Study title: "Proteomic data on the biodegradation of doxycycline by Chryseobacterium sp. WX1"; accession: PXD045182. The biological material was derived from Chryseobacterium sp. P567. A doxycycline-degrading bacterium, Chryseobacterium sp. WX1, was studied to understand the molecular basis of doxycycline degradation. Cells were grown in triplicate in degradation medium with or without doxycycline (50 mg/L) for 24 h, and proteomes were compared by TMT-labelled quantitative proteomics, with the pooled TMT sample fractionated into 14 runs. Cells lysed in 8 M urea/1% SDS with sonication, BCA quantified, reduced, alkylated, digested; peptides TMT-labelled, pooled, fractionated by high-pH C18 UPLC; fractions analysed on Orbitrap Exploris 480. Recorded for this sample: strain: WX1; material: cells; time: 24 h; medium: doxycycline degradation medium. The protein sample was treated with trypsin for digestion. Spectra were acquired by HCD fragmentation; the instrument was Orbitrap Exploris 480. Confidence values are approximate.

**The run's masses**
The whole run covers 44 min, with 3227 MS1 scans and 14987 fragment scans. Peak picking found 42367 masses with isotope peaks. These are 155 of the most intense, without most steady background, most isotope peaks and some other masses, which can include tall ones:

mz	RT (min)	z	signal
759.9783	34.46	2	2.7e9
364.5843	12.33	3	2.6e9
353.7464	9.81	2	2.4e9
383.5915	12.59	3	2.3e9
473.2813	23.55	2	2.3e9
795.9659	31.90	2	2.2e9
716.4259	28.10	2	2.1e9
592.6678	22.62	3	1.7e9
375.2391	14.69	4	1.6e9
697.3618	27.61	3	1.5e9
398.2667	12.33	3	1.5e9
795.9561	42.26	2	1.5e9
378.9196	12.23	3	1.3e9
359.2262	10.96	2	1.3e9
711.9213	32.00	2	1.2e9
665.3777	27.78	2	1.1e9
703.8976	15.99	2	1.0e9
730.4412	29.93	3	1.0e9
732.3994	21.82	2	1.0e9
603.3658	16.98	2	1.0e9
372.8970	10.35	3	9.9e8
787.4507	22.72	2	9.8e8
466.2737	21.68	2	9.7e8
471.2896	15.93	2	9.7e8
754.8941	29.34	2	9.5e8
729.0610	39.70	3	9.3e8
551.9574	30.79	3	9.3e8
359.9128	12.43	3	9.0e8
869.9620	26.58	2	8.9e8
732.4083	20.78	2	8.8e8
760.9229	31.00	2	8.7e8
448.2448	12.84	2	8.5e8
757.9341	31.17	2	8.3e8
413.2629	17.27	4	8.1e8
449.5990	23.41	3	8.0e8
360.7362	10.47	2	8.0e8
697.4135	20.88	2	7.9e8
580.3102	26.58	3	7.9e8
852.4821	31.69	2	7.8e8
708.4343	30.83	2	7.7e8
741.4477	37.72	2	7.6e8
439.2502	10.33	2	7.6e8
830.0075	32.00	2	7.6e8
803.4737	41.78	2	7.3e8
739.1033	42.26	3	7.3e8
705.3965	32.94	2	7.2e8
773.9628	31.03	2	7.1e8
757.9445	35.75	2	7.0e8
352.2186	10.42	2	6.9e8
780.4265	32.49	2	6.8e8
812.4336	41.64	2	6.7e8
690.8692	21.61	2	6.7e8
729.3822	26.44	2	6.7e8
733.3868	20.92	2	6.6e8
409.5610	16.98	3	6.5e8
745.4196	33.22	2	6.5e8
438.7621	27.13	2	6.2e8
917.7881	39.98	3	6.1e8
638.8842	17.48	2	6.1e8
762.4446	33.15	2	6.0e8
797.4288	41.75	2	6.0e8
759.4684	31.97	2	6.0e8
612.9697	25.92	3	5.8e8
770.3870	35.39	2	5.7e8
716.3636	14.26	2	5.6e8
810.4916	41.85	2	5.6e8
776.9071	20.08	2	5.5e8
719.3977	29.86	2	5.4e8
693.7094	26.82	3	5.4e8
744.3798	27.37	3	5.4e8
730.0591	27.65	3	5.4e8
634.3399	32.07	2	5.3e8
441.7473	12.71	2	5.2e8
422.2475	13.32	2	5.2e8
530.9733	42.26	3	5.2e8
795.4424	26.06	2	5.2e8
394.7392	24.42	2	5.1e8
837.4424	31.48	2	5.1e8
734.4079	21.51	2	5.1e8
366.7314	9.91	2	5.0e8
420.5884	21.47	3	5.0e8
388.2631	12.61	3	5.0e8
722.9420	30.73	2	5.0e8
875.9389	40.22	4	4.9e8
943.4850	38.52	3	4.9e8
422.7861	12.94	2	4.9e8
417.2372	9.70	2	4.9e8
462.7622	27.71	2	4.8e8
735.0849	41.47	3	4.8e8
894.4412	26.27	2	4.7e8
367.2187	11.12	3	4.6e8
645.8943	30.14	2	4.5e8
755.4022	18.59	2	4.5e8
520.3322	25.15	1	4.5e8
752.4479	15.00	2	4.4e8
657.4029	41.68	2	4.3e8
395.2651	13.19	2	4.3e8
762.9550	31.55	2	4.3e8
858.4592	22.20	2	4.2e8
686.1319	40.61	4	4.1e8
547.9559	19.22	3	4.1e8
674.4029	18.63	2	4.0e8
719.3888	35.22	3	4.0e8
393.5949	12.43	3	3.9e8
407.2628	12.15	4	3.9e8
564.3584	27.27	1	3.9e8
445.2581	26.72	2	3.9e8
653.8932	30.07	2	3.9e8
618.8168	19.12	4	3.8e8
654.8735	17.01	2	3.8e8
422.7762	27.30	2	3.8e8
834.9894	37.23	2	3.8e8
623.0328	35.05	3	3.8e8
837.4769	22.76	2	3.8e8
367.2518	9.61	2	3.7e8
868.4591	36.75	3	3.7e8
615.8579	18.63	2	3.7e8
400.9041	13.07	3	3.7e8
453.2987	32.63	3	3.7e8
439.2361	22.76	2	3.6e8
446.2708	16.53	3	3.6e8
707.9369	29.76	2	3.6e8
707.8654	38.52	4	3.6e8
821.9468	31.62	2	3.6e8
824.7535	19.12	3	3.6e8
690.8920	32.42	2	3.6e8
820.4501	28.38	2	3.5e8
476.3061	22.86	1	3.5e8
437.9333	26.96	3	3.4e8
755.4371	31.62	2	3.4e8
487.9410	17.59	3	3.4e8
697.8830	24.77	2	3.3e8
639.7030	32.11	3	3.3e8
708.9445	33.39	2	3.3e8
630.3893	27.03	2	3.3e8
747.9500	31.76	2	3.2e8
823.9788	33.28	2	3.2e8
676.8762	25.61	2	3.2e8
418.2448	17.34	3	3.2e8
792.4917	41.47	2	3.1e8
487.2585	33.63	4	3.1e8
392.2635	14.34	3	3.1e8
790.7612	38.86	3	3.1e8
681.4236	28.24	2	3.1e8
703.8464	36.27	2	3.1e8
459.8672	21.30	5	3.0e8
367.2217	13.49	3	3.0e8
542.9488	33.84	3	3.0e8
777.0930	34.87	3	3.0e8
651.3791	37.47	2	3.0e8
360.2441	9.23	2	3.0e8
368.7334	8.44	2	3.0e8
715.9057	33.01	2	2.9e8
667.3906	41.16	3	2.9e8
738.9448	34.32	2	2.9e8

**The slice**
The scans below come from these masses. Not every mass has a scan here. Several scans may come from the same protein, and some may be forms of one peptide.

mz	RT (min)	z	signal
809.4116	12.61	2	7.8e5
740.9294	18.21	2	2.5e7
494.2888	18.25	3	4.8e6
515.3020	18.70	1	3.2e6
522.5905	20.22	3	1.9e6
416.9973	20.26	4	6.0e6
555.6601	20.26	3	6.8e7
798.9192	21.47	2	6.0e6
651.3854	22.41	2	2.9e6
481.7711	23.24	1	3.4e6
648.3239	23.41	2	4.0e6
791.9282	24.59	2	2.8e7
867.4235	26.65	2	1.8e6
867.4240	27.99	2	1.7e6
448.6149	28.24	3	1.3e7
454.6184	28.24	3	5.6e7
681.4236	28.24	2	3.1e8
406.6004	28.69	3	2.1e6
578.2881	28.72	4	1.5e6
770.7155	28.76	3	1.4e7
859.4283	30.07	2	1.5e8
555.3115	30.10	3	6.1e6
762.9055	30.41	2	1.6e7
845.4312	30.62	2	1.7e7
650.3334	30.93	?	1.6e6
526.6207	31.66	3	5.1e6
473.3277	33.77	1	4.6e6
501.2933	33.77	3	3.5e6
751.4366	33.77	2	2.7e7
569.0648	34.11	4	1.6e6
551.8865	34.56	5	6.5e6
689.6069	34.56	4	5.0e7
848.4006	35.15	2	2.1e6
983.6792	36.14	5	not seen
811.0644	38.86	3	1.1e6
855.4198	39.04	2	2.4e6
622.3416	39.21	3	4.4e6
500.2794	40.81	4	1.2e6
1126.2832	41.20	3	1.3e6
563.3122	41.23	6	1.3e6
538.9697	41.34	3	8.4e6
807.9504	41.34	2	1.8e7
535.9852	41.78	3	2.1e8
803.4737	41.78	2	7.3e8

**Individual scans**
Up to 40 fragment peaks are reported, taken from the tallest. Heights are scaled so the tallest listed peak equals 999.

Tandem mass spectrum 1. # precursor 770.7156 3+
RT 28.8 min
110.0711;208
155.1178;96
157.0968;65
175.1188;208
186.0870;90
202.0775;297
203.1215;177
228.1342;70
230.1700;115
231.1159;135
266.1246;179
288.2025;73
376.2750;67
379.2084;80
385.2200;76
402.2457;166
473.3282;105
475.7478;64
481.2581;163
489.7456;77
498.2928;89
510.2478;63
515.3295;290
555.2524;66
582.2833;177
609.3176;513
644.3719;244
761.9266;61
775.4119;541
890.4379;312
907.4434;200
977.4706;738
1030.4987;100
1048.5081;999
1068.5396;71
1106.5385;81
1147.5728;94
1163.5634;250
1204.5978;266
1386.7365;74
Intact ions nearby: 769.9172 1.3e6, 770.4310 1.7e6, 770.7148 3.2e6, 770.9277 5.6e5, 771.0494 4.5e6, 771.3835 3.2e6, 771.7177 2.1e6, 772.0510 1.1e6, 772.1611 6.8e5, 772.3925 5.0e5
Sequence: VMIHQPSGGAQGVASDMEINLR
Conf.: secure
Not ruled out: n/a
Protein: ATP-dependent Clp protease proteolytic subunit (clpP, A0A0N0ZYY9, Chryseobacterium indologenes)
Assignments:
110.07  H immonium
157.10  int(GV)
175.12  y1
186.09  int(QG)
203.12  a2
228.13  int(IN)
231.12  b2
266.12  int(HQ)
288.20  y2
379.21  y6-H2O²⁺
385.22  y3-NH3
402.25  y3
481.26  b4
489.75  b10²⁺
510.25  int(MIHQ)
515.33  y4
582.28  b12²⁺
609.32  b5
644.37  y5
775.41  y6
890.44  y7
907.44  b9
977.47  y8
1030.50  y9-H2O
1048.51  y9
1106.54  b11
1147.57  y10
1163.56  b12
1204.60  y11

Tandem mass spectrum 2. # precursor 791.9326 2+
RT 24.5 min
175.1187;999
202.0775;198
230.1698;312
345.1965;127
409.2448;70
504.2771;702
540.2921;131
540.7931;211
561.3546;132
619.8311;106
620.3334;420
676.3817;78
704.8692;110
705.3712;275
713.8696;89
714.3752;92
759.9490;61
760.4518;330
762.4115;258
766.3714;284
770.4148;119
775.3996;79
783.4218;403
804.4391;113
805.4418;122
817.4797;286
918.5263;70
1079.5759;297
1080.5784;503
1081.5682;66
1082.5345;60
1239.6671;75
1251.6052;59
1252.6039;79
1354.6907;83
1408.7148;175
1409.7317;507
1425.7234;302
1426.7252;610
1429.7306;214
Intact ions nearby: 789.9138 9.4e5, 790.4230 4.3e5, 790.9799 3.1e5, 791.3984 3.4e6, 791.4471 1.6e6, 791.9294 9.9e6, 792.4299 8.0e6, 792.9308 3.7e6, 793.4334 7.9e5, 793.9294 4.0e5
Sequence: [+229.1629]-DK[+229.1629]DFDLTDR
Conf.: probable
Not ruled out: n/a
Protein: a variant or close relative of Isoleucine--tRNA ligase (ileS, A0A411DNW4, Chryseobacterium indologenes)
Assignments:
175.12  y1
230.17  cleaved tag
345.20  b1
504.28  y4
540.29  b5²⁺
619.83  y8²⁺
704.87  b8²⁺
766.37  y6
817.48  b3
1079.58  b5

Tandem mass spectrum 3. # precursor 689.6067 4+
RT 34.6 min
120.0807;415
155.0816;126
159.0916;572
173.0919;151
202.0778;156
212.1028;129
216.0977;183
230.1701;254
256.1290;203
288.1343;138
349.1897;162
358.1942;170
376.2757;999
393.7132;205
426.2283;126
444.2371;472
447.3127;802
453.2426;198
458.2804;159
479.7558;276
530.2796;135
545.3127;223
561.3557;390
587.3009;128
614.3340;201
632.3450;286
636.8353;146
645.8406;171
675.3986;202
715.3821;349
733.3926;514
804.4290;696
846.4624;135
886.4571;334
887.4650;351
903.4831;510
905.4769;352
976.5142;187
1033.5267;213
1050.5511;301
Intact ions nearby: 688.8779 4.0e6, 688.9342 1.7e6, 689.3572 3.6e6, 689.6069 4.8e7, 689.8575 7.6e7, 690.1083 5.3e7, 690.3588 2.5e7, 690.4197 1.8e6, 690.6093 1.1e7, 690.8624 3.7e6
Sequence: [+229.1629]-EVSSTATATNVQTWFGGNNNAK[+229.1629]
Conf.: secure
Not ruled out: n/a
Protein: Uncharacterized protein (EU348_20175, A0A411DSN5, Chryseobacterium indologenes)
Assignments:
120.08  F immonium
155.08  int(TA-H2O)
159.09  W immonium
173.09  int(TA)
216.10  int(TN)
230.17  cleaved tag
288.13  int(TW)
376.28  y1
447.31  y2
458.28  b2
545.31  b3
561.36  y3
614.33  b4-H2O
632.35  b4
675.40  y4
715.38  b5-H2O
733.39  b5
804.43  b6
846.46  y6
886.46  y7-NH3
887.47  b7-H2O
903.48  y7
905.48  b7
976.51  b8
1033.53  y8-NH3
1050.55  y8

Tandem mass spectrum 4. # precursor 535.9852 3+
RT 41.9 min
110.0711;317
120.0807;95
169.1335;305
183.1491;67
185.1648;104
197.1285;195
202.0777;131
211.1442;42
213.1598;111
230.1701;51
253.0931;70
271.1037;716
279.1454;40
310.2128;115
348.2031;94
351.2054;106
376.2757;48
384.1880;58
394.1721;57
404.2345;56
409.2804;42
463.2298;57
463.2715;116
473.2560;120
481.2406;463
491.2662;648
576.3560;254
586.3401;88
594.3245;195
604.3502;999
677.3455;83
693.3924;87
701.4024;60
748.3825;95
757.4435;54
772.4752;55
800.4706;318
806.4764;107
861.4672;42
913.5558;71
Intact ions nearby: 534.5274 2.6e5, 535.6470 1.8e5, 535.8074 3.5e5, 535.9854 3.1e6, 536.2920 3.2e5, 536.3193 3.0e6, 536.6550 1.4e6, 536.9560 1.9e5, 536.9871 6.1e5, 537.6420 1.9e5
Sequence: [+229.1629]-SSSIPVLVLPIHD
Conf.: secure
Not ruled out: n/a
Protein: Universal stress protein (EU348_05550, A0A411DJZ1, Chryseobacterium indologenes)
Assignments:
110.07  H immonium
169.13  int(PV-CO)
183.15  int(IP-CO)
185.16  int(VL-CO)
197.13  int(PV)
211.14  int(IP)
213.16  int(VL)
230.17  cleaved tag
253.09  y2-H2O
271.10  y2
310.21  int(IPV)
348.20  int(PIH)
384.19  y3
404.23  b2
409.28  int(PVLV)
463.23  y4-H2O
463.27  a3
473.26  b3-H2O
481.24  y4
491.27  b3
576.36  a4
586.34  b4-H2O
594.32  y5
604.35  b4
693.39  y6
701.40  b5
772.48  a6
800.47  b6
806.48  y7
913.56  b7

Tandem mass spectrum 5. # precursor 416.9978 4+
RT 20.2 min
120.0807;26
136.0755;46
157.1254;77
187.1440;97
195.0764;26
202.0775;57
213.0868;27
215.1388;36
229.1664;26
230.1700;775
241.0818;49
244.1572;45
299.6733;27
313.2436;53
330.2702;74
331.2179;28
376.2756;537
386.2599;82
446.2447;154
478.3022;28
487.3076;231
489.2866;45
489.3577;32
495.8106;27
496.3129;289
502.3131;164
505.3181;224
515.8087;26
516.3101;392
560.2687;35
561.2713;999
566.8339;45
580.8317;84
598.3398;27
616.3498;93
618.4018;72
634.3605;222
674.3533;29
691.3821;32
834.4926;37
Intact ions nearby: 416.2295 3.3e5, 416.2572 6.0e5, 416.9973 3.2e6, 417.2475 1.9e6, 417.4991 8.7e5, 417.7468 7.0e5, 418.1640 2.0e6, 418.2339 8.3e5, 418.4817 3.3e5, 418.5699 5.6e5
Sequence: [+229.1629]-TDDLK[+229.1629]EEK[+229.1629]
Conf.: secure
Not ruled out: n/a
Protein: Isoleucine--tRNA ligase (ileS, A0A411DNW4, Chryseobacterium indologenes)
Assignments:
230.17  cleaved tag
244.16  y2-H2O²⁺
331.22  b1
376.28  y1
446.24  b2
487.31  y2-H2O
496.31  y4²⁺
505.32  y2
516.31  b5²⁺
561.27  b3
580.83  b6²⁺
616.35  y3-H2O
634.36  y3
674.35  b4

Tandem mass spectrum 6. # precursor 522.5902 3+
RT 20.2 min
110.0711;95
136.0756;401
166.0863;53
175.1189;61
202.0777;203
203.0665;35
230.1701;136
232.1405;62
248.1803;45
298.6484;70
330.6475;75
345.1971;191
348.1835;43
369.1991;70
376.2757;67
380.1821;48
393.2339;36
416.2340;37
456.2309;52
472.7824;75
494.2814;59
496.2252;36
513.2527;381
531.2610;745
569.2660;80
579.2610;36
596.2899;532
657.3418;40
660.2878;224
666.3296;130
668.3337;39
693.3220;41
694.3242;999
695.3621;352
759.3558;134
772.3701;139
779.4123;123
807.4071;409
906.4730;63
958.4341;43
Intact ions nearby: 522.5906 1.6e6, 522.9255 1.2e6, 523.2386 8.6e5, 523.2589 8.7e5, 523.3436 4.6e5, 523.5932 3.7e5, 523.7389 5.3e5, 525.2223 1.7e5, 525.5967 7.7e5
Sequence: [+229.1629]-N[+0.9840]ADYIVM[+15.9949]GSHGR
Conf.: secure
Not ruled out: n/a
Protein: Universal stress protein (EU348_05550, A0A411DJZ1, Chryseobacterium indologenes)
Assignments:
110.07  H immonium
136.08  Y immonium
175.12  y1
230.17  cleaved tag
232.14  y2
298.65  y6-CH4SO²⁺
330.65  y6²⁺
345.20  b1
348.18  y7-CH4SO²⁺
369.20  y3
380.18  y7²⁺
416.23  b2
456.23  y4
496.23  y5-NH3
513.25  y5
531.26  b3
596.29  y6-CH4SO
660.29  y6
666.33  a4
694.32  b4
695.36  y7-CH4SO
759.36  y7
779.41  a5
807.41  b5
906.47  b6

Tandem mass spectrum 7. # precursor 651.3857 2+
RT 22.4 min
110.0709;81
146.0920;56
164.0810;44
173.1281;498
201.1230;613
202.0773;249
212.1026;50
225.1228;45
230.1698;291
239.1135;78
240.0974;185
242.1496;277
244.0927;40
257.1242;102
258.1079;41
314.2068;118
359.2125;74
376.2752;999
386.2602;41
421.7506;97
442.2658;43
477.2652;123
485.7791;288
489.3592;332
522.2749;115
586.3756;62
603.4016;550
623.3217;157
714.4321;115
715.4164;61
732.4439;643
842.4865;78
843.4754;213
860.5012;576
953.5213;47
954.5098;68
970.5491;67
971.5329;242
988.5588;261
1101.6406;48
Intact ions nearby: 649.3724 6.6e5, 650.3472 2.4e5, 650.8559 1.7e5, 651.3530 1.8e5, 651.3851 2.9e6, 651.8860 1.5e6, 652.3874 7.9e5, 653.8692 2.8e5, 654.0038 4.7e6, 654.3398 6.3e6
Sequence: SLIQQENIK[+229.1629]
Conf.: secure
Not ruled out: n/a
Protein: Amino acid adenylation domain-containing protein (EU348_18460, A0A411DRQ5, Chryseobacterium indologenes)
Assignments:
173.13  a2
201.12  b2
230.17  cleaved tag
240.10  int(QE-H2O)
242.15  int(IQ)
244.09  int(EN)
257.12  int(QQ)
258.11  int(QE)
314.21  b3
376.28  y1
421.75  y5-H2O²⁺
442.27  b4
485.78  y6-H2O²⁺
489.36  y2
586.38  y3-NH3
603.40  y3
714.43  y4-H2O
715.42  y4-NH3
732.44  y4
842.49  y5-H2O
843.48  y5-NH3
860.50  y5
970.55  y6-H2O
971.53  y6-NH3
988.56  y6
1101.64  y7

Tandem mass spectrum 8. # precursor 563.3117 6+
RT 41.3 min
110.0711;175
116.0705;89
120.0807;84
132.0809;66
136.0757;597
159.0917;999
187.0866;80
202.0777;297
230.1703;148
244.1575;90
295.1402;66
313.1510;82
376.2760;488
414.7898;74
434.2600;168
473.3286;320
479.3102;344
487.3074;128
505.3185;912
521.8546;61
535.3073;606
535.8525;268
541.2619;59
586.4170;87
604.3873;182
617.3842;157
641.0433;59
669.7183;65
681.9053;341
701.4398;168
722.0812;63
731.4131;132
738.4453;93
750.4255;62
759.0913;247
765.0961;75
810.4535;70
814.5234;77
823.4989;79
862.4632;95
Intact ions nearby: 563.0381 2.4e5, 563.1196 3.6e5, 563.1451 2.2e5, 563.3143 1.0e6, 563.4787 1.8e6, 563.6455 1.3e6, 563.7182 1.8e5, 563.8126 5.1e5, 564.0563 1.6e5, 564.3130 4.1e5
Sequence: [+229.1629]-LK[+229.1629]QELYEIIGHHSGQTYEWVEK[+229.1629]
Conf.: secure
Not ruled out: n/a
Protein: ATP-dependent Clp protease proteolytic subunit (clpP, A0A0N0ZYY9, Chryseobacterium indologenes)
Assignments:
110.07  H immonium
136.08  Y immonium
159.09  W immonium
230.17  cleaved tag
244.16  y2-H2O²⁺
376.28  y1
414.79  b3²⁺
479.31  b4²⁺
487.31  y2-H2O
505.32  y2
535.85  b5²⁺
604.39  y3
617.38  b6²⁺
669.72  b13³⁺
681.91  b7²⁺
731.41  b15³⁺
738.45  b8²⁺
765.10  b16³⁺
823.50  b10²⁺
862.46  b18³⁺

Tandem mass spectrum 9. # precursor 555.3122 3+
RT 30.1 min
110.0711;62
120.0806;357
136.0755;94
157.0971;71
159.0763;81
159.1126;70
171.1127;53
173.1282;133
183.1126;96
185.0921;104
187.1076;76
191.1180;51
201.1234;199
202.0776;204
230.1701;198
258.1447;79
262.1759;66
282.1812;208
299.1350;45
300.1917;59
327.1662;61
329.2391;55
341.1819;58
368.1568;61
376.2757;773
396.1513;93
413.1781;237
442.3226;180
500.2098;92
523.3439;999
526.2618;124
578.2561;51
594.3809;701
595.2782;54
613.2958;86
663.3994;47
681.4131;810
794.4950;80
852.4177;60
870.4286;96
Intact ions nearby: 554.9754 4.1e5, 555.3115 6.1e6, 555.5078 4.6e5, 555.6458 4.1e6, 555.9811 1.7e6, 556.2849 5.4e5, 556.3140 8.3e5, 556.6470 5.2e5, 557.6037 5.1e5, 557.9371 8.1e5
Sequence: ISVASPSGGNLSAFK[+229.1629]
Conf.: secure
Not ruled out: n/a
Protein: Uncharacterized protein (EU348_20175, A0A411DSN5, Chryseobacterium indologenes)
Assignments:
120.08  F immonium
157.10  int(SP-CO)
159.08  int(AS)
159.11  int(SV-CO)
171.11  int(VA)
173.13  a2
183.11  b2-H2O
185.09  int(SP)
187.11  int(SV)
201.12  b2
230.17  cleaved tag
258.14  int(SVA)
262.18  y2²⁺
282.18  b3-H2O
299.14  int(PSGG)
300.19  b3
376.28  y1
413.18  int(PSGGN)
523.34  y2
526.26  int(PSGGNL)
594.38  y3
663.40  y4-H2O
681.41  y4
794.50  y5
852.42  b10-H2O
870.43  b10

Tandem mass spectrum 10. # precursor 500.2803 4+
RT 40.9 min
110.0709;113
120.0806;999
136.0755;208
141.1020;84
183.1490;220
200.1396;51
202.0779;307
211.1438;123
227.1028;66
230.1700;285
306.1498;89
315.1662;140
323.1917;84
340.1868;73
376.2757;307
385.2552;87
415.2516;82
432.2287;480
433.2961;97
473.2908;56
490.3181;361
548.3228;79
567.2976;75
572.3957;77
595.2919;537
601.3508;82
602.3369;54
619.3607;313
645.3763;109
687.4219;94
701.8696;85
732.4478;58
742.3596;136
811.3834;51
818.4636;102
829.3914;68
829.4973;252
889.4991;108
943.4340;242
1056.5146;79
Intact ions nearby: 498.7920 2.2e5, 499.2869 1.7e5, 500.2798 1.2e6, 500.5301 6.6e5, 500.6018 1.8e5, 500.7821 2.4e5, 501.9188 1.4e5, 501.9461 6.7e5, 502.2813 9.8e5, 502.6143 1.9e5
Sequence: [+229.1629]-SN[+0.9840]YFSNLIPIENK[+229.1629]
Conf.: secure
Not ruled out: n/a
Protein: Glycosyltransferase (EU348_16725, A0A411DQR9, Chryseobacterium indologenes)
Assignments:
120.08  F immonium
136.08  Y immonium
183.15  int(IP-CO)
211.14  int(IP)
230.17  cleaved tag
315.17  int(SNL)
340.19  int(PIE)
376.28  y1
415.25  y5²⁺
432.23  b2
473.29  y2-NH3
490.32  y2
567.30  a3
595.29  b3
601.35  y3-H2O
602.34  y3-NH3
619.36  y3
732.45  y4
742.36  b4
811.38  b5-H2O
829.39  b5
829.50  y5
943.43  b6
1056.51  b7

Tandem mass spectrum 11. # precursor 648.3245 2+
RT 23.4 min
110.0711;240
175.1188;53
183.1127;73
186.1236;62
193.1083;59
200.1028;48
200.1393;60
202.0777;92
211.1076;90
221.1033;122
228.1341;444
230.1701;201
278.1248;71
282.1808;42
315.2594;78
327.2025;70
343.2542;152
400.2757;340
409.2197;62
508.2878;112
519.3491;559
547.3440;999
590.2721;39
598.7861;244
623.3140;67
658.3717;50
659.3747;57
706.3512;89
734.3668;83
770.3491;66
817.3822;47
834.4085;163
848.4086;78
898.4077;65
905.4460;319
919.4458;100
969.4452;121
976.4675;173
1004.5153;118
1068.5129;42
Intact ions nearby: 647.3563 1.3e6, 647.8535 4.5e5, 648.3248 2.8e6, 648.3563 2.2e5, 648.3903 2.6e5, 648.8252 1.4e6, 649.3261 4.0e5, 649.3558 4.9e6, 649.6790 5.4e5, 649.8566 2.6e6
Sequence: LNVAQM[+15.9949]DVFSR
Conf.: secure
Not ruled out: n/a
Protein: ATP-dependent Clp protease proteolytic subunit (clpP, A0A0N0ZYY9, Chryseobacterium indologenes)
Assignments:
175.12  y1
200.14  a2
211.11  b2-NH3
228.13  b2
327.20  b3
409.22  y3
508.29  y4
623.31  y5
706.35  y6-CH4SO
770.35  y6
834.41  y7-CH4SO
898.41  y7
905.45  y8-CH4SO
969.45  y8
1004.52  y9-CH4SO
1068.51  y9

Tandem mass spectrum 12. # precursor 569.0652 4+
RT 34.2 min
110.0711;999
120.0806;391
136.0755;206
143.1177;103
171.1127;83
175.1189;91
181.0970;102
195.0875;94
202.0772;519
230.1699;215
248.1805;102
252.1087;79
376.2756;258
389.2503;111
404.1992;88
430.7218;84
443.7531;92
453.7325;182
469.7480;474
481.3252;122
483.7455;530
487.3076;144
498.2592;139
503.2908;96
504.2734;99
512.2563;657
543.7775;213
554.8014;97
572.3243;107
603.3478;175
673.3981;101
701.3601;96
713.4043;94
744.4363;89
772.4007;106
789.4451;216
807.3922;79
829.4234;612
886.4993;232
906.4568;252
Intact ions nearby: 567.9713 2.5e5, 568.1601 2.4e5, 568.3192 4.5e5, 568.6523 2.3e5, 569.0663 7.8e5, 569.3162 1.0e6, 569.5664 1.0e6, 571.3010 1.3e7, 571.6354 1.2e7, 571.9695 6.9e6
Sequence: NHITHGFVPTVLAPSVVDITR
Conf.: probable
Not ruled out: n/a
Protein: Amino acid adenylation domain-containing protein (EU348_18460, A0A411DRQ5, Chryseobacterium indologenes)
Assignments:
110.07  H immonium
120.08  F immonium
175.12  y1
252.11  b2
389.25  y3
404.20  b7²⁺
443.75  y8²⁺
453.73  b8²⁺
498.26  int(PSVVD)
504.27  y4
543.78  b10-H2O²⁺
603.35  y5
789.45  y7
807.39  b7
886.50  y8
906.46  b8

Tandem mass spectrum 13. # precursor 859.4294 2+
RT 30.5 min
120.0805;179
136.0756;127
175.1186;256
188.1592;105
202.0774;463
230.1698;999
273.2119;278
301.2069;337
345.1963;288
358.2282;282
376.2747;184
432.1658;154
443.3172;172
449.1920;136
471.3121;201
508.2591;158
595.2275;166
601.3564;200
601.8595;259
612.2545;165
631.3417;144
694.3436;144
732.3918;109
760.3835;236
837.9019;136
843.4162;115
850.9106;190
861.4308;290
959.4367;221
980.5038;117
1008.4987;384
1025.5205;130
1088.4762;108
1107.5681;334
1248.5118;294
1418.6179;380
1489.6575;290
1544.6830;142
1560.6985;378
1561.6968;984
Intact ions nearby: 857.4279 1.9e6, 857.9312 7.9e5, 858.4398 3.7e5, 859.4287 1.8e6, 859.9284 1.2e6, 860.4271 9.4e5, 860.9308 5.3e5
Sequence: [+229.1629]-DYWMTSEEAK[+229.1629]
Conf.: probable
Not ruled out: n/a
Protein: ATP-dependent Clp protease proteolytic subunit (clpP, A0A0N0ZYY9, Chryseobacterium indologenes)
Assignments:
136.08  Y immonium
230.17  cleaved tag
345.20  b1
376.27  y1
508.26  b2
694.34  b3
850.91  precursor-NH3²⁺

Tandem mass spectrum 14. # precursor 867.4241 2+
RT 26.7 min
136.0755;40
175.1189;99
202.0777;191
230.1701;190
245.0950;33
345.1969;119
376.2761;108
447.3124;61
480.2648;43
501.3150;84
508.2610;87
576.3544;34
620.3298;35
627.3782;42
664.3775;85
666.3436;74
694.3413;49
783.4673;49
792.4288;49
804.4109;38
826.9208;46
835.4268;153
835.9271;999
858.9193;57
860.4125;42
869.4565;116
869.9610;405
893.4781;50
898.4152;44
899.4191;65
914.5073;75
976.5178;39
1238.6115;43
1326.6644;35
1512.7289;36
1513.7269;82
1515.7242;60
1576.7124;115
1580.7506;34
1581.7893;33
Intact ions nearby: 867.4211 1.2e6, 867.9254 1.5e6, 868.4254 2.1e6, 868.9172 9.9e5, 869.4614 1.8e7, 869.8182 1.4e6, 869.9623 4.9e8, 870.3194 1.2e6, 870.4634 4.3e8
Compared with scan 13, this peptide measures about 15.99 Da heavier. Recurring here: that scan's b1, b2, b3 and y1.
Sequence: [+229.1629]-DYWM[+15.9949]TSEEAK[+229.1629]
Conf.: secure
Not ruled out: n/a
Protein: ATP-dependent Clp protease proteolytic subunit (clpP, A0A0N0ZYY9, Chryseobacterium indologenes)
Assignments:
136.08  Y immonium
230.17  cleaved tag
345.20  b1
376.28  y1
447.31  y2
480.26  a2
508.26  b2
576.35  y3
666.34  a3
694.34  b3
792.43  y5
835.43  precursor-CH4SO²⁺
858.92  precursor-NH3²⁺
893.48  y6
976.52  y7-CH4SO

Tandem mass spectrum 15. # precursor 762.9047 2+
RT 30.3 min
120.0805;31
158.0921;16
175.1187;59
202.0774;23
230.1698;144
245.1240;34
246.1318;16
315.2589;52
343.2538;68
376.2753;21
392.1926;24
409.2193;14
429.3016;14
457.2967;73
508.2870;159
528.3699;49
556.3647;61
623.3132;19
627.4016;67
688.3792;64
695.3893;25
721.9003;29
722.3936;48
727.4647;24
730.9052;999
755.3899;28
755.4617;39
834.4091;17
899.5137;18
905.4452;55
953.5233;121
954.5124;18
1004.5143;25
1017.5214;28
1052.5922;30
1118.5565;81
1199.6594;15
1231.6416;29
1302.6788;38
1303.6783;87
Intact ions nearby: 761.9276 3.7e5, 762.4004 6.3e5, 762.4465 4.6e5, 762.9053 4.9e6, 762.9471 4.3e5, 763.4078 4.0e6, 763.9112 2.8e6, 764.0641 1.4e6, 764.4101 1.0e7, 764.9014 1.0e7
Against scan 11, the neutral mass is about 229.16 Da heavier. Shared peaks include that scan's y1, y3, y4 and y5. Shifted by that mass: scan 11's b2 to 457.30, b3 to 556.36.
Sequence: [+229.1629]-LNVAQM[+15.9949]DVFSR
Conf.: secure
Not ruled out: n/a
Protein: ATP-dependent Clp protease proteolytic subunit (clpP, A0A0N0ZYY9, Chryseobacterium indologenes)
Assignments:
120.08  F immonium
158.09  y1-NH3
175.12  y1
230.17  cleaved tag
245.12  y2-NH3
315.26  a1
343.25  b1
392.19  y3-NH3
409.22  y3
429.30  a2
457.30  b2
508.29  y4
528.37  a3
556.36  b3
623.31  y5
627.40  b4
727.46  a5
730.91  precursor-CH4SO²⁺
755.46  b5
834.41  y7-CH4SO
905.45  y8-CH4SO
953.52  b7-CH4SO
1004.51  y9-CH4SO
1017.52  b7
1052.59  b8-CH4SO
1118.56  y10-CH4SO
1199.66  b9-CH4SO

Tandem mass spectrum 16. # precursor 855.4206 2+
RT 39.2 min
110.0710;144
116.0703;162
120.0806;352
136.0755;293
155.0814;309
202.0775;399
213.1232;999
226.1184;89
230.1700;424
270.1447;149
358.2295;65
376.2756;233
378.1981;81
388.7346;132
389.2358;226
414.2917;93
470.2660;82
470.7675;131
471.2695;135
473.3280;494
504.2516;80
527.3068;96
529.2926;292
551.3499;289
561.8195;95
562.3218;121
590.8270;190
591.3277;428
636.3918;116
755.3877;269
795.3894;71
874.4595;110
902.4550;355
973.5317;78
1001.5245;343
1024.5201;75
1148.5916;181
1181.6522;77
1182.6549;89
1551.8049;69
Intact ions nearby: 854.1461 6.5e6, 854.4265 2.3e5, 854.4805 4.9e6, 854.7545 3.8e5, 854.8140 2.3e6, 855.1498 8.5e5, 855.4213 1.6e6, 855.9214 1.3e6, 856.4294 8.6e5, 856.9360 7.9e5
Sequence: [+229.1629]-QGNPEFVFYEGPP
Conf.: secure
Not ruled out: n/a
Protein: Isoleucine--tRNA ligase (ileS, A0A411DNW4, Chryseobacterium indologenes)
Assignments:
116.07  y1
120.08  F immonium
136.08  Y immonium
155.08  int(GP)
213.12  y2
230.17  cleaved tag
270.14  y3
358.23  b1
529.29  b3
755.39  b5
874.46  a6
902.46  b6
973.53  a7
1001.52  b7
1148.59  b8

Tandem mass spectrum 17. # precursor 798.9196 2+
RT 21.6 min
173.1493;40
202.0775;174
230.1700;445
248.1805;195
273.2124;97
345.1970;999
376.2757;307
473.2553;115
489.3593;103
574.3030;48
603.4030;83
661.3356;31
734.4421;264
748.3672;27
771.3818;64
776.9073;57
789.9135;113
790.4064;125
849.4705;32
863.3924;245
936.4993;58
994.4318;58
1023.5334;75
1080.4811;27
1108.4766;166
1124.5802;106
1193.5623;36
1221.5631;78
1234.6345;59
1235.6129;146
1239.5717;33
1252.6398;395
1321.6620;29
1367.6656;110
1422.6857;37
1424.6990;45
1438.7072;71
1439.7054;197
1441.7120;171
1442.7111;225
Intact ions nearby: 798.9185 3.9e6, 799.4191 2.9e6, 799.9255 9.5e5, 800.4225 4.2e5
Sequence: [+229.1629]-N[+0.9840]QTSSDMNIK[+229.1629]
Conf.: secure
Not ruled out: n/a
Protein: Uncharacterized protein (EU348_20175, A0A411DSN5, Chryseobacterium indologenes)
Assignments:
230.17  cleaved tag
345.20  b1
376.28  y1
473.26  b2
489.36  y2
574.30  b3
603.40  y3
661.34  b4
734.44  y4
748.37  b5
789.91  precursor-H2O²⁺
790.41  precursor-NH3²⁺
849.47  y5
863.39  b6
936.50  y6
994.43  b7
1023.53  y7
1080.48  a8
1108.48  b8
1124.58  y8
1193.56  a9
1221.56  b9
1234.63  y9-H2O
1235.61  y9-NH3
1252.64  y9

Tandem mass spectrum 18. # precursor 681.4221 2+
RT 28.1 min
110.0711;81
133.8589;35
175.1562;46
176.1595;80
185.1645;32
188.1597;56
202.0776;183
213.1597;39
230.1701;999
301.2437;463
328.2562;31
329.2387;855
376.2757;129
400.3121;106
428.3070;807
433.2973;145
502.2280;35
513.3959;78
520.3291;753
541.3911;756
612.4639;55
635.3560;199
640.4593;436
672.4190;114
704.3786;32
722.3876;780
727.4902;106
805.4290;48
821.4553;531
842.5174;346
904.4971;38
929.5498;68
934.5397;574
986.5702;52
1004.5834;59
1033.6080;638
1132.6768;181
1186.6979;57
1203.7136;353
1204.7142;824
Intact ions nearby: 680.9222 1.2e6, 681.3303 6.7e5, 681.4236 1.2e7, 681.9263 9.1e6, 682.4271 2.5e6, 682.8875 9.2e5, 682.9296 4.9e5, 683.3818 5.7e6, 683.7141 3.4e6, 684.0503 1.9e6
Sequence: [+229.1629]-VVLVSDSGK[+229.1629]
Conf.: secure
Not ruled out: n/a
Protein: Isoleucine--tRNA ligase (ileS, A0A411DNW4, Chryseobacterium indologenes)
Assignments:
185.16  int(VL-CO)
213.16  int(VL)
230.17  cleaved tag
301.24  a1
329.24  b1
376.28  y1
400.31  a2
428.31  b2
433.30  y2
513.40  a3
520.33  y3
541.39  b3
612.46  a4
635.36  y4
640.46  b4
672.42  precursor-H2O²⁺
704.38  y5-H2O
722.39  y5
727.49  b5
821.46  y6
842.52  b6
929.55  b7
934.54  y7
986.57  b8
1033.61  y8

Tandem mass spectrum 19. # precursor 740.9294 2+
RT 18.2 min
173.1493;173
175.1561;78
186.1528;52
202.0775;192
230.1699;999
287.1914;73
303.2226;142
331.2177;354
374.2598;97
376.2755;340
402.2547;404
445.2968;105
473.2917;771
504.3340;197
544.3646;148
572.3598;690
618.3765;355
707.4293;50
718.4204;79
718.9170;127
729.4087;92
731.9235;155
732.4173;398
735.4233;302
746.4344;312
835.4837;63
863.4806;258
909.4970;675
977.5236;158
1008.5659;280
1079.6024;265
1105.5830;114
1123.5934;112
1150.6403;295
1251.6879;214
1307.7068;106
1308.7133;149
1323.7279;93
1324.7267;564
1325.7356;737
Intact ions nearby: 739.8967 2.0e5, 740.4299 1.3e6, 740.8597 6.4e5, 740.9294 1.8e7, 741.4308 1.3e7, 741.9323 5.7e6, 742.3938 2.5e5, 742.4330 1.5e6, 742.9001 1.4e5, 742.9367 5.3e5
Sequence: [+229.1629]-TAAVYQNQK[+229.1629]
Conf.: secure
Not ruled out: n/a
Protein: Amino acid adenylation domain-containing protein (EU348_18460, A0A411DRQ5, Chryseobacterium indologenes)
Assignments:
230.17  cleaved tag
303.22  a1
331.22  b1
374.26  a2
376.28  y1
402.25  b2
445.30  a3
473.29  b3
504.33  y2
544.36  a4
572.36  b4
618.38  y3
707.43  a5
729.41  y4-NH3
731.92  precursor-H2O²⁺
732.42  precursor-NH3²⁺
735.42  b5
746.43  y4
835.48  a6
863.48  b6
909.50  y5
977.52  b7
1008.57  y6
1079.60  y7
1105.58  b8
1150.64  y8

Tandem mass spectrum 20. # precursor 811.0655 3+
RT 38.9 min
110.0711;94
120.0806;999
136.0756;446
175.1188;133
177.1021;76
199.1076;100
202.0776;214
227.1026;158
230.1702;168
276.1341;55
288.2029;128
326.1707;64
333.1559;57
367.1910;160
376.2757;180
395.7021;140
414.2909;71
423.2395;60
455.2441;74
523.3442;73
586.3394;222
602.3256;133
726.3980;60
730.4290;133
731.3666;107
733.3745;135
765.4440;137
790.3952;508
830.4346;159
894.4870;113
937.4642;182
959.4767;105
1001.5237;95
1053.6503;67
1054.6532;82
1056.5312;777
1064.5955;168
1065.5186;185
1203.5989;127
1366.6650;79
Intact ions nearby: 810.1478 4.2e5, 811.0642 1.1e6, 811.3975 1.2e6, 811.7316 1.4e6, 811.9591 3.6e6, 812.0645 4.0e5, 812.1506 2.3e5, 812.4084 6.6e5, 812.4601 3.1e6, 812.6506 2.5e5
Sequence: [+229.1629]-AIGDM[+15.9949]GFQYFPEVEANEIR
Conf.: secure
Not ruled out: n/a
Protein: Universal stress protein (EU348_05550, A0A411DJZ1, Chryseobacterium indologenes)
Assignments:
120.08  F immonium
136.08  Y immonium
175.12  y1
199.11  int(PE-CO)
227.10  int(PE)
230.17  cleaved tag
276.13  int(FQ)
288.20  y2
326.17  int(PEV)
333.16  int(GFQ)
414.29  b2
586.34  b4
602.33  y5
726.40  b6-CH4SO
731.37  y6
733.37  b5
790.40  b6
830.43  y7
937.46  b7
959.48  y8
1001.52  b8-CH4SO
1056.53  y9
1065.52  b8
1203.60  y10
1366.67  y11

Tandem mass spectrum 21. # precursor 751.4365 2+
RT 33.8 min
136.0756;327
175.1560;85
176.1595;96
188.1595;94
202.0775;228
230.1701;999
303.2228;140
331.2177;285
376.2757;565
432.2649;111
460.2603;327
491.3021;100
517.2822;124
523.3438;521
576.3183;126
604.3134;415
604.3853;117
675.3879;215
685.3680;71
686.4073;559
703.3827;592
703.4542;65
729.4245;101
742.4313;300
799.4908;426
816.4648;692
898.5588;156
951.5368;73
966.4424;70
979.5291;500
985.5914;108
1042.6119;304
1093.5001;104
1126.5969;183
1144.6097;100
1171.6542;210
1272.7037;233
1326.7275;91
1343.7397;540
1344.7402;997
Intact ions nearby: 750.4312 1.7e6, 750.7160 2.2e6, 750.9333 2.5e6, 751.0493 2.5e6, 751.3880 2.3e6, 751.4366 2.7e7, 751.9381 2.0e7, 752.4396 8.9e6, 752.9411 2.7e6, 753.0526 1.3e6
Sequence: [+229.1629]-TEGSVLYFK[+229.1629]
Conf.: secure
Not ruled out: n/a
Protein: PepSY domain-containing protein (EU348_06485, A0A411DKF1, Chryseobacterium indologenes)
Assignments:
136.08  Y immonium
230.17  cleaved tag
303.22  a1
331.22  b1
376.28  y1
432.26  a2
460.26  b2
517.28  b3
523.34  y2
576.32  a4
604.31  b4
675.39  a5
685.37  b5-H2O
686.41  y3
703.38  b5
742.43  precursor-H2O²⁺
799.49  y4
816.46  b6
898.56  y5
951.54  a7
979.53  b7
985.59  y6
1042.61  y7
1126.60  b8
1171.65  y8

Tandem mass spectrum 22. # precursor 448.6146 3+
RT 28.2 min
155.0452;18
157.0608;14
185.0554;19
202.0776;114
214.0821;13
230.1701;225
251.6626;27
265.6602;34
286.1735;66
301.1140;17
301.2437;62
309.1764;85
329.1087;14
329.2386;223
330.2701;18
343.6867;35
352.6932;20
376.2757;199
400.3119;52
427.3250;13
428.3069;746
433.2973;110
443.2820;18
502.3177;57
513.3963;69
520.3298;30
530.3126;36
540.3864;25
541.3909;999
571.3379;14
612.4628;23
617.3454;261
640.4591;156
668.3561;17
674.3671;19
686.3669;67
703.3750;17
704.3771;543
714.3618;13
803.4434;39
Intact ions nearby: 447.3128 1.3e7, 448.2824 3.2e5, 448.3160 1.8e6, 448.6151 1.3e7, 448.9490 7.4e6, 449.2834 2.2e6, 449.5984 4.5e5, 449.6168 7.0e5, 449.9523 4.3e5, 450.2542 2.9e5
Against scan 18, this peptide measures about 18.01 Da lighter. Recurring here: scan 18's b1, b2, b3, b4, y1 and y2. Moved by the same mass: scan 18's y3 to 502.32, y4 to 617.35, y5 to 704.38, y6 to 803.44.
Sequence: [+229.1629]-VVLVSDS[-18.0106]GK[+229.1629]
Conf.: uncertain
Not ruled out: [+229.1629]-VVLVSD[-18.0106]SGK[+229.1629] - outside chance
Protein: Isoleucine--tRNA ligase (ileS, A0A411DNW4, Chryseobacterium indologenes)
Assignments (best match):
157.06  int(DS[-18.0106]-CO)
185.06  int(DS[-18.0106])
230.17  cleaved tag
251.66  y3²⁺
301.24  a1
309.18  y4²⁺
329.11  int(SDS[-18.0106]G)
329.24  b1
343.69  y5-H2O²⁺
352.69  y5²⁺
376.28  y1
400.31  a2
428.31  b2
433.30  y2
502.32  y3
513.40  a3
541.39  b3
612.46  a4
617.35  y4
640.46  b4
686.37  y5-H2O
704.38  y5
803.44  y6

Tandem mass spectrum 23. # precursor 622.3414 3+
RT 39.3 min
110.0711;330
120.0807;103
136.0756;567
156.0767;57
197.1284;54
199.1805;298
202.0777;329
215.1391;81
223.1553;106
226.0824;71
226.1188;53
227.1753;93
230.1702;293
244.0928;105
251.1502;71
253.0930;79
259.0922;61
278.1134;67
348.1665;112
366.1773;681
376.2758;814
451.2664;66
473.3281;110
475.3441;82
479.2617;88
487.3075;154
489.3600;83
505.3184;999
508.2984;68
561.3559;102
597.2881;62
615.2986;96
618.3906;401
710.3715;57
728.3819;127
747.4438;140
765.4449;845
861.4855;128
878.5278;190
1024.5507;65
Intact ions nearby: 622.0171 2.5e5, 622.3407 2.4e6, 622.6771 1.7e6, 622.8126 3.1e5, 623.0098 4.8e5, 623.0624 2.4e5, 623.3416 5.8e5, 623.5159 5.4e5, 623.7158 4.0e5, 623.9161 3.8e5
Sequence: IIGSVEELYNEIEK[+229.1629]
Conf.: secure
Not ruled out: n/a
Protein: Isoleucine--tRNA ligase (ileS, A0A411DNW4, Chryseobacterium indologenes)
Assignments:
136.08  Y immonium
199.18  a2
226.08  int(NE-H2O)
227.18  b2
230.17  cleaved tag
244.09  int(NE)
259.09  int(EE)
278.11  int(YN)
376.28  y1
487.31  y2-H2O
505.32  y2
710.37  b7-H2O
728.38  b7
747.44  y4
861.49  y5
1024.55  y6

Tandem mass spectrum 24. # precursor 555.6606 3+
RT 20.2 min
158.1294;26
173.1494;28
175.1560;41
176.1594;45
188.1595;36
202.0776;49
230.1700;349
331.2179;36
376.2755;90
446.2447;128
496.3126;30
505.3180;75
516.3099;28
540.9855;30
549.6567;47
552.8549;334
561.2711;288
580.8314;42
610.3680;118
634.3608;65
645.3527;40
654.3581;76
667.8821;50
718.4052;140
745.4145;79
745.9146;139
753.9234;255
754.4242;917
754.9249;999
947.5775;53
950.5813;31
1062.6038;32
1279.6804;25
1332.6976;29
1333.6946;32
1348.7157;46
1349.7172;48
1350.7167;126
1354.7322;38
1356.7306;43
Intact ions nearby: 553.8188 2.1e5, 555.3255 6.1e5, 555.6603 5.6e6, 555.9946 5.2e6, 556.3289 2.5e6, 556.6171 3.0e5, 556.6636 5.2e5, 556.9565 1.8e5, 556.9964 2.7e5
The same neutral mass as scan 5, in a different charge state and at about the same time. Recurring here: scan 5's b2, b3, b5²⁺, b6²⁺, y1, y2, y3 and y4²⁺.
Sequence: [+229.1629]-TDDLK[+229.1629]EEK[+229.1629]
Conf.: secure
Not ruled out: n/a
Protein: Isoleucine--tRNA ligase (ileS, A0A411DNW4, Chryseobacterium indologenes)
Assignments:
230.17  cleaved tag
331.22  b1
376.28  y1
446.24  b2
496.31  y4²⁺
505.32  y2
516.31  b5²⁺
549.66  precursor-H2O³⁺
552.85  y5²⁺
561.27  b3
580.83  b6²⁺
610.37  y6²⁺
634.36  y3
645.35  b7²⁺
667.88  y7²⁺

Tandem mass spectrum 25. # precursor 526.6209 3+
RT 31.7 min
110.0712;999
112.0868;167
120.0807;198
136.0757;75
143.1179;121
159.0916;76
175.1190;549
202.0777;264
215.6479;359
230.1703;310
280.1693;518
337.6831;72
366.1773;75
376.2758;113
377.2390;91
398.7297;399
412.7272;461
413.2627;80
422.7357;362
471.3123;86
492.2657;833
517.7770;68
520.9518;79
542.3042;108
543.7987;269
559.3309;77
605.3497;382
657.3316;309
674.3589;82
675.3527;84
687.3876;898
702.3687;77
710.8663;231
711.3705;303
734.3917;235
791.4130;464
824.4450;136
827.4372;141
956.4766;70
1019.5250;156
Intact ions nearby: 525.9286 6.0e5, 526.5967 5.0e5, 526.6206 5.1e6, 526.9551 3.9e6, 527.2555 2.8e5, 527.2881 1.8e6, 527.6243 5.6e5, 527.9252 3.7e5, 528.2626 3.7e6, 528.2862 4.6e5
Sequence: [+229.1629]-FDIEGIDEVRR
Conf.: secure
Not ruled out: n/a
Protein: Isoleucine--tRNA ligase (ileS, A0A411DNW4, Chryseobacterium indologenes)
Assignments:
112.09  R-NH3 immonium
120.08  F immonium
175.12  y1
215.65  y3²⁺
230.17  cleaved tag
280.17  y4²⁺
337.68  y5²⁺
377.24  b1
413.26  y3-NH3
422.74  y7²⁺
492.27  b2
542.30  y4-NH3
543.80  y9²⁺
559.33  y4
605.35  b3
657.33  y5-NH3
674.36  y5
702.37  b10²⁺
734.39  b4
791.41  b5
827.44  y7-NH3
956.48  y8-NH3
1019.53  b7

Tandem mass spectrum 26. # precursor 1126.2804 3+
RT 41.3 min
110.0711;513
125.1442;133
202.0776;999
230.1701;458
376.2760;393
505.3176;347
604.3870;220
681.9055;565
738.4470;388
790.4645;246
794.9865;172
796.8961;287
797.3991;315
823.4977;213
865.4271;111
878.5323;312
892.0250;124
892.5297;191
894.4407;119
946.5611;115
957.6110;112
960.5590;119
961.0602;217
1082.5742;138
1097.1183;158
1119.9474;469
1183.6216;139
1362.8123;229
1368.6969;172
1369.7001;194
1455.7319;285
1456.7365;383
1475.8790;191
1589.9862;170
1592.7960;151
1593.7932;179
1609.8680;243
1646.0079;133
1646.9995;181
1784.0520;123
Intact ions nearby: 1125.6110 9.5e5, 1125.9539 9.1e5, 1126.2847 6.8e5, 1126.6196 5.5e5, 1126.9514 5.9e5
Sequence: [+229.1629]-LK[+229.1629]QELYEIIGHHSGQTYEWVEK[+229.1629] picked at isotope +2
Conf.: probable
Not ruled out: n/a
Protein: ATP-dependent Clp protease proteolytic subunit (clpP, A0A0N0ZYY9, Chryseobacterium indologenes)
Assignments:
110.07  H immonium
230.17  cleaved tag
376.28  y1
505.32  y2
604.39  y3
681.91  b7²⁺
738.45  b8²⁺
790.46  y4
794.99  b9²⁺
796.90  y11²⁺
797.40  y11²⁺ M+1
823.50  b10²⁺
865.43  y12²⁺
892.03  b11²⁺
892.53  b11²⁺ M+1
957.61  b4
960.56  b12²⁺
961.06  b12²⁺ M+1
1082.57  y6
1119.95  precursor-NH3³⁺
1183.62  y7
1362.81  b7
1368.70  y9
1369.70  y9 M+1
1455.73  y10
1456.74  y10 M+1
1475.88  b8
1592.80  y11
1593.79  y11 M+1
1646.01  b10
1647.00  b10 M+1

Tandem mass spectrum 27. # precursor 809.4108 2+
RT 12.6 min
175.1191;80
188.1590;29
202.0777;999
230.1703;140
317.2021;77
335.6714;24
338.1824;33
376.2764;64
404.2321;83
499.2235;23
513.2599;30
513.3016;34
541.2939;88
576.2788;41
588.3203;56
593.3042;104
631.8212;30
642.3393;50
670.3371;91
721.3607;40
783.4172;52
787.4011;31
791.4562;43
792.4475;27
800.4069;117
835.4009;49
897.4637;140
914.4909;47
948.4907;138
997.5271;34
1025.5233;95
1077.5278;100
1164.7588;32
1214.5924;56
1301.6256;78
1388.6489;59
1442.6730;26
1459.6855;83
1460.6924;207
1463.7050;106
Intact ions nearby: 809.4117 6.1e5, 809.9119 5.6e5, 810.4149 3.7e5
Sequence: [+229.1629]-SSHELNQPGTYR
Conf.: secure
Not ruled out: n/a
Protein: Isoleucine--tRNA ligase (ileS, A0A411DNW4, Chryseobacterium indologenes)
Assignments:
175.12  y1
230.17  cleaved tag
317.20  b1
338.18  y2
404.23  b2
513.26  b7²⁺
513.30  a3
541.29  b3
576.28  y5-NH3
593.30  y5
631.82  b10-H2O²⁺
642.34  a4
670.34  b4
721.36  y6
783.42  b5
800.41  precursor-H2O²⁺
835.40  y7
897.46  b6
948.49  y8
997.53  a7
1025.52  b7
1077.53  y9
1214.59  y10
1301.63  y11

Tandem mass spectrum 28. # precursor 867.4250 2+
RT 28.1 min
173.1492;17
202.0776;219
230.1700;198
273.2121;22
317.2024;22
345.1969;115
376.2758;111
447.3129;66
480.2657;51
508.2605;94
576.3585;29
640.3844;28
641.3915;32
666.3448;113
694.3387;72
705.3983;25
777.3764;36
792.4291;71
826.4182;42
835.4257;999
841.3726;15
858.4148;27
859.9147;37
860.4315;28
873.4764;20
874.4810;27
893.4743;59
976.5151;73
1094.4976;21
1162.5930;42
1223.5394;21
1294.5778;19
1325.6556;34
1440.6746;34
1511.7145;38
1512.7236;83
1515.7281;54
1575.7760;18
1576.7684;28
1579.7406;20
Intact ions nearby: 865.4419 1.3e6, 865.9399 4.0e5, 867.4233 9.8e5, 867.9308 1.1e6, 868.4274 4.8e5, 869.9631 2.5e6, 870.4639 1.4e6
Same precursor as scan 14. The peaks in common include that scan's b1, b2, b3, y1, y2, y3, y5 and y6.
Sequence: [+229.1629]-DYWM[+15.9949]TSEEAK[+229.1629]
Conf.: secure
Not ruled out: n/a
Protein: ATP-dependent Clp protease proteolytic subunit (clpP, A0A0N0ZYY9, Chryseobacterium indologenes)
Assignments:
230.17  cleaved tag
317.20  a1
345.20  b1
376.28  y1
447.31  y2
480.27  a2
508.26  b2
576.36  y3
666.34  a3
694.34  b3
705.40  y4
777.38  b4-CH4SO
792.43  y5
835.43  precursor-CH4SO²⁺
841.37  b4
858.41  precursor-H2O²⁺
893.47  y6
976.52  y7-CH4SO
1094.50  b7-CH4SO
1162.59  y8-CH4SO
1223.54  b8-CH4SO
1294.58  b9-CH4SO
1325.66  y9-CH4SO

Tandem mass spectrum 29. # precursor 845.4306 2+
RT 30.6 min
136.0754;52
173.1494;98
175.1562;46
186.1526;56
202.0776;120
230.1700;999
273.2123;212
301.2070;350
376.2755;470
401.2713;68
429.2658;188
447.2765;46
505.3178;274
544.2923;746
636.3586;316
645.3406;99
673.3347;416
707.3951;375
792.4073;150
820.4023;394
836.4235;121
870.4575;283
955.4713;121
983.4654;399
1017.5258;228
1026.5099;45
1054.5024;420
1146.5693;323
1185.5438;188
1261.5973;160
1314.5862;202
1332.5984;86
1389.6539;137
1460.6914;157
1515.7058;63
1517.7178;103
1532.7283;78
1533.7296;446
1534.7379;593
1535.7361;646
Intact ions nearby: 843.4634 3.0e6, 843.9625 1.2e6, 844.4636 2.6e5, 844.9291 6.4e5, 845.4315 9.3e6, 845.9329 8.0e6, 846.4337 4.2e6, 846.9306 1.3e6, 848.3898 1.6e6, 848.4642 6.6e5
Sequence: [+229.1629]-AQDEFYAMEK[+229.1629]
Conf.: secure
Not ruled out: n/a
Protein: Amino acid adenylation domain-containing protein (EU348_18460, A0A411DRQ5, Chryseobacterium indologenes)
Assignments:
136.08  Y immonium
230.17  cleaved tag
273.21  a1
301.21  b1
376.28  y1
401.27  a2
429.27  b2
505.32  y2
544.29  b3
636.36  y3
645.34  a4
673.33  b4
707.40  y4
792.41  a5
820.40  b5
836.42  precursor-H2O²⁺
870.46  y5
955.47  a6
983.47  b6
1017.53  y6
1026.51  a7
1054.50  b7
1146.57  y7
1185.54  b8
1261.60  y8
1314.59  b9
1389.65  y9

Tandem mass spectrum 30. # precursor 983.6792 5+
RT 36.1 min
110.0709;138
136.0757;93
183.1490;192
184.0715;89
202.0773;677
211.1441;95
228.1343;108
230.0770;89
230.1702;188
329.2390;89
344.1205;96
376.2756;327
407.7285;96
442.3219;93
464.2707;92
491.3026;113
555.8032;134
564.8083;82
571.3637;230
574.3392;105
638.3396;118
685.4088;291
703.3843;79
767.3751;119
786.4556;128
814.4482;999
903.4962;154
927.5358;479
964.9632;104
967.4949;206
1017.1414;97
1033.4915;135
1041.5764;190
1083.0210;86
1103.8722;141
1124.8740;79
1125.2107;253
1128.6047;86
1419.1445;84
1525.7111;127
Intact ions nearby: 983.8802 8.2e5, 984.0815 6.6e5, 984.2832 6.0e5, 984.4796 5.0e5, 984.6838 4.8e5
Sequence: [+229.1629]-VLENEINSANDNPIINVEDQHVYHGGNFHGDYISLEM[+15.9949]DK[+229.1629]
Conf.: probable
Not ruled out: n/a
Protein: Aromatic amino acid lyase (EU348_12955, A0A411DNT8, Chryseobacterium indologenes)
Assignments:
110.07  H immonium
136.08  Y immonium
183.15  int(PI-CO)
211.14  int(PI)
228.13  int(IN)
230.08  int(ND)
230.17  cleaved tag
329.24  b1
344.12  int(NDN)
376.28  y1
442.32  b2
491.30  y2
571.36  b3
574.34  y3-CH4SO
638.34  y3
685.41  b4
703.38  y4-CH4SO
767.38  y4
786.46  a5
814.45  b5
903.50  y6-CH4SO
927.54  b6
967.49  y6
1017.14  y24³⁺
1041.58  b7
1124.87  y27³⁺
1125.21  y27³⁺ M+1
1128.60  b8

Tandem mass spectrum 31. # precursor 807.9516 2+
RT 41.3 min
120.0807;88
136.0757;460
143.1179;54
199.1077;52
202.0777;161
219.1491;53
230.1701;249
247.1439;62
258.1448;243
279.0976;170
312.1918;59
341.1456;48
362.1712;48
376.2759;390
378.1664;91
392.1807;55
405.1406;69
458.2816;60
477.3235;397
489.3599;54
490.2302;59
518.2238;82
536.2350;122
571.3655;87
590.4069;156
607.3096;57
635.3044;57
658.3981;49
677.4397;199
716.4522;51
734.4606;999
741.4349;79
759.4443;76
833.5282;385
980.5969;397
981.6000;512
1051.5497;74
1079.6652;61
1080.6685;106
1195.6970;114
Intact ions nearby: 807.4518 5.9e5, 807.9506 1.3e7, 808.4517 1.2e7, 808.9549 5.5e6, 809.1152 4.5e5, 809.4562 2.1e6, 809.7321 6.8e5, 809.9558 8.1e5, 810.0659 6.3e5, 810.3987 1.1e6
Sequence: SGIYDVFVGSLTK[+229.1629]
Conf.: secure
Not ruled out: n/a
Protein: Universal stress protein (EU348_05550, A0A411DJZ1, Chryseobacterium indologenes)
Assignments:
120.08  F immonium
136.08  Y immonium
219.15  int(VF-CO)
230.17  cleaved tag
247.14  int(VF)
258.14  b3
279.10  int(YD)
362.17  int(DVF)
376.28  y1
378.17  int(YDV)
392.18  int(IYD)
477.32  y2
518.22  b5-H2O
536.24  b5
590.41  y3
607.31  a6
635.30  b6
677.44  y4
716.45  y5-H2O
734.46  y5
833.53  y6
980.60  y7
1079.67  y8

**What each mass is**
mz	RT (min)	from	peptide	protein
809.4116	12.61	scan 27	[+229.1629]-SSHELNQPGTYR	ileS
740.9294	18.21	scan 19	[+229.1629]-TAAVYQNQK[+229.1629]	Amino acid adenylation domain-containing protein (A0A411DRQ5)
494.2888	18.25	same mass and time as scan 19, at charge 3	[+229.1629]-TAAVYQNQK[+229.1629]	Amino acid adenylation domain-containing protein (A0A411DRQ5)
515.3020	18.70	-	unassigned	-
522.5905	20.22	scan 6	[+229.1629]-N[+0.9840]ADYIVM[+15.9949]GSHGR	Universal stress protein (A0A411DJZ1)
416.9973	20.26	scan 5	[+229.1629]-TDDLK[+229.1629]EEK[+229.1629]	ileS
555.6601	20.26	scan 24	[+229.1629]-TDDLK[+229.1629]EEK[+229.1629]	ileS
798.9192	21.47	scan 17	[+229.1629]-N[+0.9840]QTSSDMNIK[+229.1629]	Uncharacterized protein (A0A411DSN5)
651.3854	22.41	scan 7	SLIQQENIK[+229.1629]	Amino acid adenylation domain-containing protein (A0A411DRQ5)
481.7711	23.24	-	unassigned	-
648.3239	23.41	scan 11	LNVAQM[+15.9949]DVFSR	clpP
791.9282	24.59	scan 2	[+229.1629]-DK[+229.1629]DFDLTDR	a variant or close relative of ileS
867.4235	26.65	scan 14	[+229.1629]-DYWM[+15.9949]TSEEAK[+229.1629]	clpP
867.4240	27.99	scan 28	[+229.1629]-DYWM[+15.9949]TSEEAK[+229.1629]	clpP
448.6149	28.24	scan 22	[+229.1629]-VVLVSDS[-18.0106]GK[+229.1629] (site uncertain)	ileS
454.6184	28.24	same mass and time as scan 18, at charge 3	[+229.1629]-VVLVSDSGK[+229.1629]	ileS
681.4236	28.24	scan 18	[+229.1629]-VVLVSDSGK[+229.1629]	ileS
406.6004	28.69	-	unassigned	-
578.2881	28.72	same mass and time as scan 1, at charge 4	VMIHQPSGGAQGVASDMEINLR	clpP
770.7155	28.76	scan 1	VMIHQPSGGAQGVASDMEINLR	clpP
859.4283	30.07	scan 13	[+229.1629]-DYWMTSEEAK[+229.1629]	clpP
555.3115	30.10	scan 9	ISVASPSGGNLSAFK[+229.1629]	Uncharacterized protein (A0A411DSN5)
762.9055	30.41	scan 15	[+229.1629]-LNVAQM[+15.9949]DVFSR	clpP
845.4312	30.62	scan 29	[+229.1629]-AQDEFYAMEK[+229.1629]	Amino acid adenylation domain-containing protein (A0A411DRQ5)
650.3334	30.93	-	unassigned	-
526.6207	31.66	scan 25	[+229.1629]-FDIEGIDEVRR	ileS
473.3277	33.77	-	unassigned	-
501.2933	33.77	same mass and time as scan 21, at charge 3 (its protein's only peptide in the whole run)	[+229.1629]-TEGSVLYFK[+229.1629]	PepSY domain-containing protein (A0A411DKF1) (rests on one peptide)
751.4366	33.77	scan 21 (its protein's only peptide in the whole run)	[+229.1629]-TEGSVLYFK[+229.1629]	PepSY domain-containing protein (A0A411DKF1) (rests on one peptide)
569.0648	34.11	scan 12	NHITHGFVPTVLAPSVVDITR	Amino acid adenylation domain-containing protein (A0A411DRQ5)
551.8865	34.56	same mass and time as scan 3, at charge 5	[+229.1629]-EVSSTATATNVQTWFGGNNNAK[+229.1629]	Uncharacterized protein (A0A411DSN5)
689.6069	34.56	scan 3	[+229.1629]-EVSSTATATNVQTWFGGNNNAK[+229.1629]	Uncharacterized protein (A0A411DSN5)
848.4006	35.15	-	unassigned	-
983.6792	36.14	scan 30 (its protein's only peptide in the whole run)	[+229.1629]-VLENEINSANDNPIINVEDQHVYHGGNFHGDYISLEM[+15.9949]DK[+229.1629]	Aromatic amino acid lyase (A0A411DNT8) (rests on one peptide)
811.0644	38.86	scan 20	[+229.1629]-AIGDM[+15.9949]GFQYFPEVEANEIR	Universal stress protein (A0A411DJZ1)
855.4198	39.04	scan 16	[+229.1629]-QGNPEFVFYEGPP	ileS
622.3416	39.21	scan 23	IIGSVEELYNEIEK[+229.1629]	ileS
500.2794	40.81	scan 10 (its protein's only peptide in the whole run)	[+229.1629]-SN[+0.9840]YFSNLIPIENK[+229.1629]	Glycosyltransferase (A0A411DQR9) (rests on one peptide)
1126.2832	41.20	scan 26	[+229.1629]-LK[+229.1629]QELYEIIGHHSGQTYEWVEK[+229.1629] picked at isotope +2	clpP
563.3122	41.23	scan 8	[+229.1629]-LK[+229.1629]QELYEIIGHHSGQTYEWVEK[+229.1629]	clpP
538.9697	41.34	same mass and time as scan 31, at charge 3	SGIYDVFVGSLTK[+229.1629]	Universal stress protein (A0A411DJZ1)
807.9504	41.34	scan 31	SGIYDVFVGSLTK[+229.1629]	Universal stress protein (A0A411DJZ1)
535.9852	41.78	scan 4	[+229.1629]-SSSIPVLVLPIHD	Universal stress protein (A0A411DJZ1)
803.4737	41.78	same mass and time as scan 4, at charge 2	[+229.1629]-SSSIPVLVLPIHD	Universal stress protein (A0A411DJZ1)

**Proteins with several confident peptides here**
- Scans 1, 8, 11, 13, 14, 15, 26 and 28: 4 peptides of ATP-dependent Clp protease proteolytic subunit (clpP, A0A0N0ZYY9, Chryseobacterium indologenes). These scans cover residues 44-54, 151-172, 177-198 and 203-212 of its 228 residues.
- Scans 2, 5, 16, 18, 22, 23, 24, 25 and 27: 7 peptides of Isoleucine--tRNA ligase (ileS, A0A411DNW4, Chryseobacterium indologenes) or of its close relatives.
- Scans 3, 9 and 17: 3 peptides of Uncharacterized protein (EU348_20175, A0A411DSN5, Chryseobacterium indologenes). These scans cover residues 46-67, 78-92 and 150-159 of its 170 residues.
- Scans 4, 6, 20 and 31: 4 peptides of Universal stress protein (EU348_05550, A0A411DJZ1, Chryseobacterium indologenes). These scans cover residues 45-63, 104-128 and 133-145 of its 145 residues.
- Scans 7, 12, 19 and 29: 4 peptides of Amino acid adenylation domain-containing protein (EU348_18460, A0A411DRQ5, Chryseobacterium indologenes). These scans cover residues 59-67, 275-295, 453-461 and 697-706 of its 1035 residues.